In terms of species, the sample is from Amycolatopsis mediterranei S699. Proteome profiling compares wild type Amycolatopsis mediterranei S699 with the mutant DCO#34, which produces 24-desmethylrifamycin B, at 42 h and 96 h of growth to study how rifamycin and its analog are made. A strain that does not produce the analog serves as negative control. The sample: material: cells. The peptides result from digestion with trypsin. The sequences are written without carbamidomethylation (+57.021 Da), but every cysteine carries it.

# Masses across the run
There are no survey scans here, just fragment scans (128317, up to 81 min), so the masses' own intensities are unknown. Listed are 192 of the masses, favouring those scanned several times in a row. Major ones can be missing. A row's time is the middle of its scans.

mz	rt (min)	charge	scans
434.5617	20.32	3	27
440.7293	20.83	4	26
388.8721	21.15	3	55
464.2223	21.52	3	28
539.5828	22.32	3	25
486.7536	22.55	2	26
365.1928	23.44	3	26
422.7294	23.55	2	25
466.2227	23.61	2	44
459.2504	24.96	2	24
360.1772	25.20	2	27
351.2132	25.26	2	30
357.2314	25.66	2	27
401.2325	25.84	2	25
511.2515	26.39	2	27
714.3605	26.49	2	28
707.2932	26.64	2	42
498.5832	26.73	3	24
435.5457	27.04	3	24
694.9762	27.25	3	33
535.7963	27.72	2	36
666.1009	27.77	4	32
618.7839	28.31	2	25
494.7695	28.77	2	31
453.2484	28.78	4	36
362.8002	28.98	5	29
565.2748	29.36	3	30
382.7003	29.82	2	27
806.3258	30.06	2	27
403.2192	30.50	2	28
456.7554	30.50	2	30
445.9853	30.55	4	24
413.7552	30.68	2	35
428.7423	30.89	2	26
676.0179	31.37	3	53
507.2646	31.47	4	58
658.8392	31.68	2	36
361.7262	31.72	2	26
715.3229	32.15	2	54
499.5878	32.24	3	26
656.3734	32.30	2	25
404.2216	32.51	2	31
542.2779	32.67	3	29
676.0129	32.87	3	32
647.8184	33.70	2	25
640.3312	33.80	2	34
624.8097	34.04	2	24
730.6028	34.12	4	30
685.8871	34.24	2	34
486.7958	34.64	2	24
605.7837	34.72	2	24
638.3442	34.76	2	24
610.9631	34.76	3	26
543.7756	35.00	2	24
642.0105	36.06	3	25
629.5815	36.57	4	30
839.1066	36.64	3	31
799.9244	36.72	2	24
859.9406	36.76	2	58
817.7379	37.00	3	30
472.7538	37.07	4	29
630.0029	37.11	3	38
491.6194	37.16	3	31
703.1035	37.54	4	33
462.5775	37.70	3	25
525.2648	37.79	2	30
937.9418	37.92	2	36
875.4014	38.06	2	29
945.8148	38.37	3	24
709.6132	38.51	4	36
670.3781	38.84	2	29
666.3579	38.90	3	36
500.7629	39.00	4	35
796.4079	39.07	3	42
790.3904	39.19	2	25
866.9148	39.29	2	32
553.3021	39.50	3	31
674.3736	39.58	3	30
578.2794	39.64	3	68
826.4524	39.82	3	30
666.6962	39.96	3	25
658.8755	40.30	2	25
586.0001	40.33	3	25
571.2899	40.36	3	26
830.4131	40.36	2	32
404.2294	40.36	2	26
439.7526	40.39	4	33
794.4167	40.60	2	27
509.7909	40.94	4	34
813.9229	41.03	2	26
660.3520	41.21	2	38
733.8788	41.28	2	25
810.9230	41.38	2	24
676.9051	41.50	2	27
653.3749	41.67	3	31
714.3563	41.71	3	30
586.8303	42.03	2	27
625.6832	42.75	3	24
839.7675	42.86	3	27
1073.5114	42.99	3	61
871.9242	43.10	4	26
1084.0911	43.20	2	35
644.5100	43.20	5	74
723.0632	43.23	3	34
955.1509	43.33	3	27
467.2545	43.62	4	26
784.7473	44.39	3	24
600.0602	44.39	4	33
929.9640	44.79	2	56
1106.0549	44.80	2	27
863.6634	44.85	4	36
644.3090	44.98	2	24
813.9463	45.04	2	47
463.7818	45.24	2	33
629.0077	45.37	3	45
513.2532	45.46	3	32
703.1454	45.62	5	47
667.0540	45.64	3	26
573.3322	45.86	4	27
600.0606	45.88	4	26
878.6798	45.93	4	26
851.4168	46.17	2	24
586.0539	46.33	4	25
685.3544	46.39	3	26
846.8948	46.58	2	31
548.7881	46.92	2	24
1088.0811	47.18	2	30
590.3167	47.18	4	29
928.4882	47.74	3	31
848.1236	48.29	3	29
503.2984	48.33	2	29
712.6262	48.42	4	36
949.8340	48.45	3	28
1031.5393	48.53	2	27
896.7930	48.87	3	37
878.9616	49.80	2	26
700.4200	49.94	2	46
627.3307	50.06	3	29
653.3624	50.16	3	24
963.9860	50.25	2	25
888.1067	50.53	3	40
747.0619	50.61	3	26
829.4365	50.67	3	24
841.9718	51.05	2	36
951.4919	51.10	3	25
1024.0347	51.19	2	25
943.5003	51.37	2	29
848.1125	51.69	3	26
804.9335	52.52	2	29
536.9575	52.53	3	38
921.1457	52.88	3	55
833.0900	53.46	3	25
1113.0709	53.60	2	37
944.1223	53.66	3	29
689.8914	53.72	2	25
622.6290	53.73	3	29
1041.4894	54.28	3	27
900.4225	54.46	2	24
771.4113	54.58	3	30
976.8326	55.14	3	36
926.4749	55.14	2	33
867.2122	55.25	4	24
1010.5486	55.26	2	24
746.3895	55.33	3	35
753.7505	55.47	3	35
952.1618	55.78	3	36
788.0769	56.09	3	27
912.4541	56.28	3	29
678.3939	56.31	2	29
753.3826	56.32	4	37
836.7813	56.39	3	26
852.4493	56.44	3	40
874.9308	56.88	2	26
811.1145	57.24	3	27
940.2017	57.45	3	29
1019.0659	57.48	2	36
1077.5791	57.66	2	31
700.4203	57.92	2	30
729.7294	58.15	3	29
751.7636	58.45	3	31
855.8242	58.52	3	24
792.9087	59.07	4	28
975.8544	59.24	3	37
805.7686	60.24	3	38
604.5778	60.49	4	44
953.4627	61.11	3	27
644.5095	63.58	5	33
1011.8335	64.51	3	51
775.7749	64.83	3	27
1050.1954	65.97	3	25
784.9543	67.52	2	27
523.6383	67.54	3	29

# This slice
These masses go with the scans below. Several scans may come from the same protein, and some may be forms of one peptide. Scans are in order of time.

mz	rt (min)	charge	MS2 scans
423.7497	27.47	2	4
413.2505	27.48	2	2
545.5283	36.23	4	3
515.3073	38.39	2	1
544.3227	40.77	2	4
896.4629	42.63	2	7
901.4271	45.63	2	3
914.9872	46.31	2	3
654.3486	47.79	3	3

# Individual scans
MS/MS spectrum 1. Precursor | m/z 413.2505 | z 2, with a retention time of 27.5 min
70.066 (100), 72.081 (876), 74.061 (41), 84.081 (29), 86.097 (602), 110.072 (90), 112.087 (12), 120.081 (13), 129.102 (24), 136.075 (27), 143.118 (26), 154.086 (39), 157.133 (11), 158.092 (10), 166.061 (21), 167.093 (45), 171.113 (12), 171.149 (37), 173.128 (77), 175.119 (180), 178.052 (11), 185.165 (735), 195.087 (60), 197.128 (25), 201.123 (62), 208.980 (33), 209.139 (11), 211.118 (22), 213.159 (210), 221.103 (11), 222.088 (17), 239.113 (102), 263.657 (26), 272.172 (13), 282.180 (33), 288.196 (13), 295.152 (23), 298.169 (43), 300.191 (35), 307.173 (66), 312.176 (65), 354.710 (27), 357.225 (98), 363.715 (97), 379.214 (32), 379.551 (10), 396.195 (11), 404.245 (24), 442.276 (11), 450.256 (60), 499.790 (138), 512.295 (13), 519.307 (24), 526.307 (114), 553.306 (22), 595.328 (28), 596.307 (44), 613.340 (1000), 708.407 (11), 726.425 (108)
Fragment matches: Imm-V (72.081); Imm-T (74.061); Imm-L/I (86.097); Imm-H (110.072); Imm-R-NH3 (112.087); y1-NH3 (158.092); internal LS-CO (173.128); y1 (175.119); a2 (185.165); internal LS (201.123); internal TH-CO (211.118); b2 (213.159); internal TH-H2O (221.103); internal TH (239.113); y4++ (263.657); b3-H2O (282.180); y2-NH3 (295.152); y5-H2O++ (298.169); b3 (300.191); y5++ (307.173); y2 (312.176); y6-H2O++ (354.710); y6++ (363.715); y3-NH3 (396.195); p-H2O++ (404.245); y4 (526.307); y5-H2O (595.328); y5-NH3 (596.307); y5 (613.340); y6-H2O (708.407); y6 (726.425)
Sequences that fit:
#1 VLSLTHR: confident, 99%
Protein: ER-bound oxygenase mpaB/mpaB'/Rubber oxygenase catalytic domain-containing protein (RAM_00115, A0A9R0U4C1)

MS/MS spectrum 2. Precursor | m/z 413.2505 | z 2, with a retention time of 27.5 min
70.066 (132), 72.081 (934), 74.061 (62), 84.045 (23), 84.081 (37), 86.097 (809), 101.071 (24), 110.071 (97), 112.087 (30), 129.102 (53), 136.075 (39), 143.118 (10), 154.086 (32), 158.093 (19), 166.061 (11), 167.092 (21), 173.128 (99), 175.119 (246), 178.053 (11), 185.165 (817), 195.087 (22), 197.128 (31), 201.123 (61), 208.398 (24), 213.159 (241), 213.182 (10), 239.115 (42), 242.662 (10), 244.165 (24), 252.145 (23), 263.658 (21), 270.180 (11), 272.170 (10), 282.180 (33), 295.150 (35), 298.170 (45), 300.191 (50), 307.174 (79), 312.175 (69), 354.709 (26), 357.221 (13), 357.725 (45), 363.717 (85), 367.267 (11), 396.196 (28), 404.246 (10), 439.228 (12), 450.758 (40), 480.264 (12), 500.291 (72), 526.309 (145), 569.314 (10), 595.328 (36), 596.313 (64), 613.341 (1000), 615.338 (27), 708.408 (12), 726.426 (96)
Same precursor as scan 1 and at about the same time. The peaks in common include scan 1's y1, y2, y4, y4++, y5, y5++, y6 and y6++.
Fragment matches: Imm-V (72.081); Imm-T (74.061); Imm-L/I (86.097); Imm-H (110.071); Imm-R-NH3 (112.087); y1-NH3 (158.093); internal LS-CO (173.128); y1 (175.119); a2 (185.165); internal LS (201.123); b2 (213.159); internal TH (239.115); y4++ (263.658); b3-H2O (282.180); y2-NH3 (295.150); y5-H2O++ (298.170); b3 (300.191); y5++ (307.174); y2 (312.175); y6-H2O++ (354.709); y6++ (363.717); y3-NH3 (396.196); p-H2O++ (404.246); internal SLTH (439.228); y4 (526.309); y5-H2O (595.328); y5-NH3 (596.313); y5 (613.341); y6-H2O (708.408); y6 (726.426)
Sequences that fit:
#1 VLSLTHR: confident, 99%
Protein: ER-bound oxygenase mpaB/mpaB'/Rubber oxygenase catalytic domain-containing protein (RAM_00115, A0A9R0U4C1)

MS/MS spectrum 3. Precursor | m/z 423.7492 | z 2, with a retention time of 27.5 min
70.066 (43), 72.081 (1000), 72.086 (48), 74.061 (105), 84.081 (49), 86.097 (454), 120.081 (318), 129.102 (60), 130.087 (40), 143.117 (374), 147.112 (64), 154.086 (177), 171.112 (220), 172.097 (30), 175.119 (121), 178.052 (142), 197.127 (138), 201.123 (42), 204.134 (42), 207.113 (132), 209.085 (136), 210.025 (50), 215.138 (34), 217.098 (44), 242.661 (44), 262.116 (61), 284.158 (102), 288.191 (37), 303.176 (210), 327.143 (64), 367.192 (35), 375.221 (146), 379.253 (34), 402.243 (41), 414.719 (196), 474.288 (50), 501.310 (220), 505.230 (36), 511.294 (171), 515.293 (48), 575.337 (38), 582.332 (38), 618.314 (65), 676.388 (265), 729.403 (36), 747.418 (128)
Fragment matches: Imm-V (72.081); Imm-T (74.061); Imm-K-NH3 (84.081); Imm-L/I (86.097); y1-H2O (129.102); y1-NH3 (130.087); a2 (143.117); y1 (147.112); b2 (171.112); internal TV (201.123); y3 (375.221); y4 (474.288); y5 (575.337); y6 (676.388); y7-H2O (729.403); y7 (747.418)
Sequences that fit:
#1 VATTVLDK: confident, 99%
Protein: ER-bound oxygenase mpaB/mpaB'/Rubber oxygenase catalytic domain-containing protein (RAM_00115, A0A9R0U4C1)

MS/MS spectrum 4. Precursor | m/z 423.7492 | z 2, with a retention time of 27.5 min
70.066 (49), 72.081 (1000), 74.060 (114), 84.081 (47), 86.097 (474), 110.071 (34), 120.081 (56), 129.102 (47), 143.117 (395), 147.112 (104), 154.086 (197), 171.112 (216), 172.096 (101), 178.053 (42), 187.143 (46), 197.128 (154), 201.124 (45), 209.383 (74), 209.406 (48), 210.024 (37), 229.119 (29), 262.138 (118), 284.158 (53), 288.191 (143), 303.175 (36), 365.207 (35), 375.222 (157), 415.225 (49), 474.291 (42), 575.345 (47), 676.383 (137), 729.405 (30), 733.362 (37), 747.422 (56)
Same precursor as scan 3 and at about the same time. Recurring here: scan 3's b2, y1, y3, y4, y6 and y7.
Fragment matches: Imm-V (72.081); Imm-T (74.060); Imm-K-NH3 (84.081); Imm-L/I (86.097); y1-H2O (129.102); a2 (143.117); y1 (147.112); b2 (171.112); internal TV (201.124); internal LD (229.119); y2 (262.138); y7-H2O++ (365.207); y3 (375.222); y4 (474.291); y6 (676.383); y7-H2O (729.405); y7 (747.422)
Sequences that fit:
#1 VATTVLDK: confident, 99%
Protein: ER-bound oxygenase mpaB/mpaB'/Rubber oxygenase catalytic domain-containing protein (RAM_00115, A0A9R0U4C1)

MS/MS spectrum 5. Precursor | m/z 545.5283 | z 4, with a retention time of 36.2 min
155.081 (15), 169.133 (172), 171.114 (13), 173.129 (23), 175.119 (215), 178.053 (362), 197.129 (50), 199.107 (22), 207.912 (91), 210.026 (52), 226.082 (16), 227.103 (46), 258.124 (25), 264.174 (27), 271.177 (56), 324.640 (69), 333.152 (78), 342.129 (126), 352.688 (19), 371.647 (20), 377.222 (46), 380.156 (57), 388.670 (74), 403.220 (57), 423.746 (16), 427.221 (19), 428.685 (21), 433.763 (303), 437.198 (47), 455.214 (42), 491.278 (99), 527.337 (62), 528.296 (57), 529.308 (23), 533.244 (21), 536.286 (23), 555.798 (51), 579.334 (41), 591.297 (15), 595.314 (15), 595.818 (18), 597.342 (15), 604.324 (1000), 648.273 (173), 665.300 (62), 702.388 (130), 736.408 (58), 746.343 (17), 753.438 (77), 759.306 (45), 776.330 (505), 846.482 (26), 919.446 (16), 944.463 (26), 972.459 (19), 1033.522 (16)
Fragment matches: internal PV-CO (169.133); y1 (175.119); internal PV (197.129); internal PE-CO (199.107); internal PE (227.103); b4-H2O++ (258.124); y4++ (264.174); b5++ (324.640); internal PED (342.129); y6++ (377.222); b6-NH3++ (380.156); b6++ (388.670); y10+++ (403.220); b7-NH3++ (428.685); y7++ (433.763); b7++ (437.198); internal PEDL (455.214); y8++ (491.278); y4 (527.337); b4 (533.244); y9++ (555.798); y10-H2O++ (595.314); y10-NH3++ (595.818); y10++ (604.324); b5 (648.273); y12++ (702.388); y6-NH3 (736.408); y6 (753.438); b6-NH3 (759.306); b6 (776.330); a8 (944.463); b8 (972.459)
Sequences that fit:
#1 FRDNDQPVPEDLPEPVRR: confident, 99%
Protein: ER-bound oxygenase mpaB/mpaB'/Rubber oxygenase catalytic domain-containing protein (RAM_00115, A0A9R0U4C1)

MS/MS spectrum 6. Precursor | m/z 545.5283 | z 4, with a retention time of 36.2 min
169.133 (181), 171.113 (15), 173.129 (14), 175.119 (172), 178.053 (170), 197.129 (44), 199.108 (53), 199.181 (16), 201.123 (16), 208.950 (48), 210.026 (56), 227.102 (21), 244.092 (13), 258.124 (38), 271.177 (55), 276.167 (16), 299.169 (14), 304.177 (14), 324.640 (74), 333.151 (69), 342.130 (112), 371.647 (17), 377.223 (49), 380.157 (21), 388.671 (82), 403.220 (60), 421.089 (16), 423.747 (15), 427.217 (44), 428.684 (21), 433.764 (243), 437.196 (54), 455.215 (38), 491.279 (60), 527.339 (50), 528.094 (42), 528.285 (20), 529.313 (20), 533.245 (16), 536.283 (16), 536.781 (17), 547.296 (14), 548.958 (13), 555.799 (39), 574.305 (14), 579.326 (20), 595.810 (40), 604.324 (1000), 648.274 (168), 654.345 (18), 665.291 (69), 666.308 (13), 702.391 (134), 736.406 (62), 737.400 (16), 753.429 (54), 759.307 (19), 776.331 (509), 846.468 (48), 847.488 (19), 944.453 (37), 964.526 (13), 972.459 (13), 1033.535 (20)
The same precursor as scan 5 and at about the same time. Recurring here: scan 5's y6, y6++, y7++, y8++, y9++, y10++, y10+++ and y12++.
Fragment matches: internal PV-CO (169.133); y1 (175.119); internal PV (197.129); internal PE-CO (199.108); internal PE (227.102); internal DQ (244.092); b4-H2O++ (258.124); b2 (304.177); b5++ (324.640); internal PED (342.130); y6++ (377.223); b6-NH3++ (380.157); b6++ (388.671); y10+++ (403.220); b7-NH3++ (428.684); y7++ (433.764); b7++ (437.196); internal PEDL (455.215); y8++ (491.279); y4 (527.339); b4 (533.245); y9++ (555.799); internal PEPVR (579.326); y10-NH3++ (595.810); y10++ (604.324); b5 (648.274); y12++ (702.391); y6-NH3 (736.406); y6 (753.429); b6-NH3 (759.307); b6 (776.331); a8 (944.453); y8-NH3 (964.526); b8 (972.459)
Sequences that fit:
#1 FRDNDQPVPEDLPEPVRR: confident, 99%
Protein: ER-bound oxygenase mpaB/mpaB'/Rubber oxygenase catalytic domain-containing protein (RAM_00115, A0A9R0U4C1)

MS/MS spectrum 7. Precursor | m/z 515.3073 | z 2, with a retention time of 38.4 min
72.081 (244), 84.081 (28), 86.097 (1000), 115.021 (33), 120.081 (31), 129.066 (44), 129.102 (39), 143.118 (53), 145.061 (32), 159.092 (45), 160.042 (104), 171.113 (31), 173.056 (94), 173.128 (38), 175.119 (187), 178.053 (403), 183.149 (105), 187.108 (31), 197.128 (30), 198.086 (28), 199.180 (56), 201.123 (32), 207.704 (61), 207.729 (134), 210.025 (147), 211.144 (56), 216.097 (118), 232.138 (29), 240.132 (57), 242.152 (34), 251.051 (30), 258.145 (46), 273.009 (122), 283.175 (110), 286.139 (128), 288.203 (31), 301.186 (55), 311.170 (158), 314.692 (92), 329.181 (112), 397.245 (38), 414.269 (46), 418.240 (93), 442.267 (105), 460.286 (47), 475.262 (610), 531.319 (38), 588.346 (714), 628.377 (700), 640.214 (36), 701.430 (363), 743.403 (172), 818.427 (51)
Fragment matches: Imm-V (72.081); Imm-L/I (86.097); b2 (129.066); internal LG-CO (143.118); internal GS (145.061); internal LG (171.113); internal SL-CO (173.128); y1 (175.119); internal SV (187.108); b3-H2O (198.086); internal SL (201.123); b3 (216.097); internal GSL-H2O (240.132); internal GSL (258.145); a4 (301.186); b4-H2O (311.170); b4 (329.181); a5 (414.269); y4 (418.240); b5 (442.267); y5 (475.262); y6 (588.346); y7 (701.430)
Sequences that fit:
#1 AGSLLLGGSVR: confident, 99%
Protein: ER-bound oxygenase mpaB/mpaB'/Rubber oxygenase catalytic domain-containing protein (RAM_00115, A0A9R0U4C1)
Probably co-isolated: DGLDPATALR, 2+, precursor 514.77. Ions: b2 (173.056); b3 (286.139); y2 (288.203); y4 (460.286); y6 (628.377); y7 (743.403)

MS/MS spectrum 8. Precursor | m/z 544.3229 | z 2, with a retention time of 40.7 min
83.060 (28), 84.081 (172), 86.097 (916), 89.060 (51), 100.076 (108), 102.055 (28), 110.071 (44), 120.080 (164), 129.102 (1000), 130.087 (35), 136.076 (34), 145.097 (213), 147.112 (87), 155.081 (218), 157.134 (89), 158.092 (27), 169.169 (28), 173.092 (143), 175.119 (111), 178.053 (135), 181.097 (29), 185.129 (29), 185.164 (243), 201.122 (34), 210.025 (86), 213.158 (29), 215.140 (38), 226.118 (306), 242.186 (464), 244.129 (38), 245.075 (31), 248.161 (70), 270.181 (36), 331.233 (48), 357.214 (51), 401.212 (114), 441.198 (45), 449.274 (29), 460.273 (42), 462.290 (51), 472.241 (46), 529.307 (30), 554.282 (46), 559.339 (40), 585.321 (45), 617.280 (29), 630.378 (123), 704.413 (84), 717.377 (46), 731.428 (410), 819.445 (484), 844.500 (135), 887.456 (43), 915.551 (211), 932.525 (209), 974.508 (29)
Fragment matches: Imm-K-NH3 (84.081); Imm-L/I (86.097); Imm-E (102.055); y1-H2O (129.102); y1-NH3 (130.087); a2 (145.097); y1 (147.112); b2-H2O (155.081); internal AL-CO (157.134); b2 (173.092); internal AL (185.129); internal LT (215.140); b3-H2O (226.118); y2-H2O (242.186); b3 (244.129); y3 (331.233); b4 (357.214); y9-H2O++ (449.274); y4 (460.273); b6 (529.307); y5 (559.339); y6 (630.378); y7 (731.428); y8 (844.500); y9 (915.551)
Sequences that fit:
#1 ATALTAVEALK: confident, 99%
Protein: ER-bound oxygenase mpaB/mpaB'/Rubber oxygenase catalytic domain-containing protein (RAM_00115, A0A9R0U4C1)

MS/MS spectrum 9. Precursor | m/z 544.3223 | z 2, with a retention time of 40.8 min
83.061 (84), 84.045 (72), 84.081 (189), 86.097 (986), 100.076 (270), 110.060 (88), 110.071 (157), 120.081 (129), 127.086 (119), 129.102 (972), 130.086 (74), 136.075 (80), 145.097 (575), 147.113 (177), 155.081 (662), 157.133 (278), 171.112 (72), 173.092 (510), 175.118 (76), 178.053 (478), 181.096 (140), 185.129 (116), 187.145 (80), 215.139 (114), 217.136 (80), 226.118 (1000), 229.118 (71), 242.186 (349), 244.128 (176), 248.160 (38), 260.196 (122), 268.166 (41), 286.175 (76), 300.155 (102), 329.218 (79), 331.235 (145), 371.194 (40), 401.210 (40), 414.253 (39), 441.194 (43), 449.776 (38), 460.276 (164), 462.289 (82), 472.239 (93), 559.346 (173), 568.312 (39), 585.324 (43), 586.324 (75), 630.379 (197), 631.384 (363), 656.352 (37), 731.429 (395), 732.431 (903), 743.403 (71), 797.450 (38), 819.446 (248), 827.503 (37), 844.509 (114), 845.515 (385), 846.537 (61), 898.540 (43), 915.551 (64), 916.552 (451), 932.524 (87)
Same precursor as scan 8 and at about the same time. The peaks in common include that scan's y1, y3, y4, y5, y6, y7, y8 and y9.
Fragment matches: Imm-E-H2O (84.045); Imm-K-NH3 (84.081); Imm-L/I (86.097); y1-H2O (129.102); y1-NH3 (130.086); a2 (145.097); y1 (147.113); b2-H2O (155.081); internal AL-CO (157.133); internal AV (171.112); b2 (173.092); internal AL (185.129); internal LT-CO (187.145); internal LT (215.139); b3-H2O (226.118); internal VE (229.118); y2-H2O (242.186); b3 (244.128); y2 (260.196); internal TAL-H2O (268.166); internal TAL (286.175); internal AVE (300.155); y3 (331.235); internal AVEA (371.194); y4 (460.276); y5 (559.346); y6 (630.379); y7 (731.429); y8 (844.509); y9 (915.551)
Sequences that fit:
#1 ATALTAVEALK: confident, 99%
Protein: ER-bound oxygenase mpaB/mpaB'/Rubber oxygenase catalytic domain-containing protein (RAM_00115, A0A9R0U4C1)

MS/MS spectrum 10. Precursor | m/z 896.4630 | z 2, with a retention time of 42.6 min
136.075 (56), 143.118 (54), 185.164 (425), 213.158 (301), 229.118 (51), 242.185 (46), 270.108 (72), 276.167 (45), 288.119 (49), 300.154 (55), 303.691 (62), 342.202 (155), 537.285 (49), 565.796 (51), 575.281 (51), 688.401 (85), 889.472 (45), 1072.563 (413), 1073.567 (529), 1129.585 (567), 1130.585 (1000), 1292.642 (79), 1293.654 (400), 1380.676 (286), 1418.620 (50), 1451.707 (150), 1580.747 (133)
Fragment matches: Imm-Y (136.075); a2 (185.164); b2 (213.158); internal VE (229.118); internal EAS-H2O (270.108); y2 (276.167); internal EAS (288.119); internal VEA (300.154); b3 (342.202); y6 (688.401); y10 (1072.563); y10 isotope (1073.567); y11 (1129.585); y12 (1292.642)
Sequences that fit:
#1 LVEASYGPSAEGIELTR: probable, 90%
Protein: ER-bound oxygenase mpaB/mpaB'/Rubber oxygenase catalytic domain-containing protein (RAM_00115, A0A9R0U4C1)

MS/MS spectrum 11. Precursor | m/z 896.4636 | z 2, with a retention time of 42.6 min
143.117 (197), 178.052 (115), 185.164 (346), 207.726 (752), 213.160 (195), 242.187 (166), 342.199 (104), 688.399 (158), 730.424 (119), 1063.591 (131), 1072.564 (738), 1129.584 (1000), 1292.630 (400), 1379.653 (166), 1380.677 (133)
The same precursor as scan 10 and at about the same time. Recurring here: that scan's b2, b3, y6, y10, y11 and y12.
Fragment matches: a2 (185.164); b2 (213.160); b3 (342.199); y6 (688.399); y10 (1072.564); y11 (1129.584); y12 (1292.630)
Sequences that fit:
#1 LVEASYGPSAEGIELTR: probable, 90%
Protein: ER-bound oxygenase mpaB/mpaB'/Rubber oxygenase catalytic domain-containing protein (RAM_00115, A0A9R0U4C1)

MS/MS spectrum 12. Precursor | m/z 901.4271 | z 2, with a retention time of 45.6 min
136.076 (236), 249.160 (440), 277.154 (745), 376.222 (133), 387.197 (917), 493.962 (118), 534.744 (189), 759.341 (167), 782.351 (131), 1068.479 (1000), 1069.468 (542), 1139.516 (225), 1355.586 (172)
Fragment matches: Imm-Y (136.076); a2 (249.160); b2 (277.154); b3 (376.222); y3 (387.197); y9++ (534.744); y6 (759.341); y9 (1068.479); y10 (1139.516); y12 (1355.586)
Sequences that fit:
#1 YLVATDAPPDWADPDR: probable, 90%
Protein: ER-bound oxygenase mpaB/mpaB'/Rubber oxygenase catalytic domain-containing protein (RAM_00115, A0A9R0U4C1)

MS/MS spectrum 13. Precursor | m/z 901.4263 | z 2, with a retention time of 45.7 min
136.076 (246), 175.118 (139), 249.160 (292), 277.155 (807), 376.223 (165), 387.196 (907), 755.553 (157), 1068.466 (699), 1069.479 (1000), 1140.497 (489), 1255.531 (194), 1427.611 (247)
The same precursor as scan 12 and at about the same time. The peaks in common include scan 12's b2, b3, y3 and y9.
Fragment matches: Imm-Y (136.076); y1 (175.118); a2 (249.160); b2 (277.155); b3 (376.223); y3 (387.196); y9 (1068.466)
Sequences that fit:
#1 YLVATDAPPDWADPDR: probable, 90%
Protein: ER-bound oxygenase mpaB/mpaB'/Rubber oxygenase catalytic domain-containing protein (RAM_00115, A0A9R0U4C1)

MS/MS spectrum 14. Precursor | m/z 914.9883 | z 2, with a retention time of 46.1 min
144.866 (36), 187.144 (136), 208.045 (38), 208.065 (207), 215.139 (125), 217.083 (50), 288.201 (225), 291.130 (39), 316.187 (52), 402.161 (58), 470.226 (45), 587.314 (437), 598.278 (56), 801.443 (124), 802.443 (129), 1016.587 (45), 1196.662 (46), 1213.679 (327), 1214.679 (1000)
Fragment matches: a2 (187.144); b2 (215.139); internal TD (217.083); y2 (288.201); b3 (316.187); internal TDGQ (402.161); b5-H2O (470.226); y5 (587.314); b6-H2O (598.278); y7 (801.443); y11-NH3 (1196.662); y11 (1213.679)
Sequences that fit:
#1 TLTDGQPTTLTIPSDLR: probable, 90%
Protein: ER-bound oxygenase mpaB/mpaB'/Rubber oxygenase catalytic domain-containing protein (RAM_00115, A0A9R0U4C1)

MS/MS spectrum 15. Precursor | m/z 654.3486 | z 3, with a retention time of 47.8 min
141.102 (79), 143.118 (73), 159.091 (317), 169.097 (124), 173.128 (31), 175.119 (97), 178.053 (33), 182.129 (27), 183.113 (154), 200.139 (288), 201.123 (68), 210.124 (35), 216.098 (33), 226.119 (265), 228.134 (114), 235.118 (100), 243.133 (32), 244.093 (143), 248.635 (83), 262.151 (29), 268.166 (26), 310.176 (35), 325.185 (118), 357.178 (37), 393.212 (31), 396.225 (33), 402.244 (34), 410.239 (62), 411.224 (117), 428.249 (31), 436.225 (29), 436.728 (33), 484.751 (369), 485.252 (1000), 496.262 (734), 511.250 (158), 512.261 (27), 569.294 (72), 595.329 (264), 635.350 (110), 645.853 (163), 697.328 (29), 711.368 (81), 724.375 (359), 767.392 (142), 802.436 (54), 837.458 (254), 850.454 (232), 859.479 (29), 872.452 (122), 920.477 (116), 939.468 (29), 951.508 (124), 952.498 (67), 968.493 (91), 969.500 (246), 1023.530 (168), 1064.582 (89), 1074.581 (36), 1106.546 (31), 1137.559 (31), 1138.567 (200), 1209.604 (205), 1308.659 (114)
Fragment matches: Imm-W (159.091); internal VT-CO (173.128); y1 (175.119); internal VT-H2O (183.113); a2 (200.139); internal VT (201.123); b2-H2O (210.124); internal PQ (226.119); b2 (228.134); internal PH (235.118); internal LE (243.133); y4++ (248.635); y2 (262.151); b3-NH3 (310.176); internal PQV (325.185); internal PQVA (396.225); b4-H2O (410.239); b4-NH3 (411.224); b4 (428.249); y4 (496.262); internal PQVAD (511.250); y5 (595.329); b6-H2O (635.350); internal PQVADW (697.328); y6 (724.375); y13++ (767.392); y7 (837.458); b15++ (850.454); b9-H2O (920.477); y8 (1023.530); b10-H2O (1106.546); y9 (1138.567); y10 (1209.604); y11 (1308.659)
Sequences that fit:
#1 QVVTPQVADWLEVPHSR: confident, 99%
Protein: ER-bound oxygenase mpaB/mpaB'/Rubber oxygenase catalytic domain-containing protein (RAM_00115, A0A9R0U4C1)

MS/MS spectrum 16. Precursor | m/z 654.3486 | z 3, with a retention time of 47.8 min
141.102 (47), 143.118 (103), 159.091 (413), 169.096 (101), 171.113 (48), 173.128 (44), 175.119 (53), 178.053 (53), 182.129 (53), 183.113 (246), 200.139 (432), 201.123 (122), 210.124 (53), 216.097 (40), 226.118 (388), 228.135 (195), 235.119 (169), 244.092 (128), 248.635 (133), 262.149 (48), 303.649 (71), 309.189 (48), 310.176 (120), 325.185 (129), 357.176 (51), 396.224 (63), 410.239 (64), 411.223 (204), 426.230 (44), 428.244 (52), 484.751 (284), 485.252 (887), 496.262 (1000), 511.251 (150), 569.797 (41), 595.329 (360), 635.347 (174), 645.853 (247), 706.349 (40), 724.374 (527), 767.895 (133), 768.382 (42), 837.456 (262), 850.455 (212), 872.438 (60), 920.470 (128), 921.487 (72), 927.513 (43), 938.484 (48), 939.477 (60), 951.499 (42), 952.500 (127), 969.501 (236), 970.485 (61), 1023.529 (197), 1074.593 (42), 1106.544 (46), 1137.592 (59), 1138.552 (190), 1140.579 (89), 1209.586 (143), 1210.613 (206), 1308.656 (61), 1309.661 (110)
The same precursor as scan 15 and at about the same time. Recurring here: scan 15's y4++, y5, y6, y7, y8, y9, y10 and y11.
Fragment matches: internal VA-CO (143.118); Imm-W (159.091); internal VA (171.113); internal VT-CO (173.128); y1 (175.119); internal VT-H2O (183.113); a2 (200.139); internal VT (201.123); b2-H2O (210.124); internal PQ (226.118); b2 (228.135); internal PH (235.119); y4++ (248.635); y2 (262.149); b3-H2O (309.189); b3-NH3 (310.176); internal PQV (325.185); internal PQVA (396.224); b4-H2O (410.239); b4-NH3 (411.223); b4 (428.244); y4 (496.262); internal PQVAD (511.251); y5 (595.329); b6-H2O (635.347); y6 (724.374); y7 (837.456); b15++ (850.455); b9-H2O (920.470); b9 (938.484); y8 (1023.529); b10-H2O (1106.544); y9 (1138.552); y10 (1209.586); y11 (1308.656)
Sequences that fit:
#1 QVVTPQVADWLEVPHSR: confident, 99%
Protein: ER-bound oxygenase mpaB/mpaB'/Rubber oxygenase catalytic domain-containing protein (RAM_00115, A0A9R0U4C1)

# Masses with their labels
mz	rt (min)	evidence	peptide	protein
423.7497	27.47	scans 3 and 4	VATTVLDK	ER-bound oxygenase mpaB/mpaB'/Rubber oxygenase catalytic domain-containing protein (A0A9R0U4C1)
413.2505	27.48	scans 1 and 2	VLSLTHR	ER-bound oxygenase mpaB/mpaB'/Rubber oxygenase catalytic domain-containing protein (A0A9R0U4C1)
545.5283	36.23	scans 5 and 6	FRDNDQPVPEDLPEPVRR	ER-bound oxygenase mpaB/mpaB'/Rubber oxygenase catalytic domain-containing protein (A0A9R0U4C1)
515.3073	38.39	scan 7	AGSLLLGGSVR	ER-bound oxygenase mpaB/mpaB'/Rubber oxygenase catalytic domain-containing protein (A0A9R0U4C1)
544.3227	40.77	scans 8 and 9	ATALTAVEALK	ER-bound oxygenase mpaB/mpaB'/Rubber oxygenase catalytic domain-containing protein (A0A9R0U4C1)
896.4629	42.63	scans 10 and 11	LVEASYGPSAEGIELTR	ER-bound oxygenase mpaB/mpaB'/Rubber oxygenase catalytic domain-containing protein (A0A9R0U4C1)
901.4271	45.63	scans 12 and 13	YLVATDAPPDWADPDR	ER-bound oxygenase mpaB/mpaB'/Rubber oxygenase catalytic domain-containing protein (A0A9R0U4C1)
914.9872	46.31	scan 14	TLTDGQPTTLTIPSDLR	ER-bound oxygenase mpaB/mpaB'/Rubber oxygenase catalytic domain-containing protein (A0A9R0U4C1)
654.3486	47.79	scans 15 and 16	QVVTPQVADWLEVPHSR	ER-bound oxygenase mpaB/mpaB'/Rubber oxygenase catalytic domain-containing protein (A0A9R0U4C1)

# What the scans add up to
- Scans 1, 2, 3, 4, 5, 6, 7, 8, 9, 10, 11, 12, 13, 14, 15 and 16: 9 peptides of ER-bound oxygenase mpaB/mpaB'/Rubber oxygenase catalytic domain-containing protein (RAM_00115, A0A9R0U4C1). These scans cover residues 9-19, 49-82, 118-124, 254-270, 295-311 and 336-371 of its 393 residues.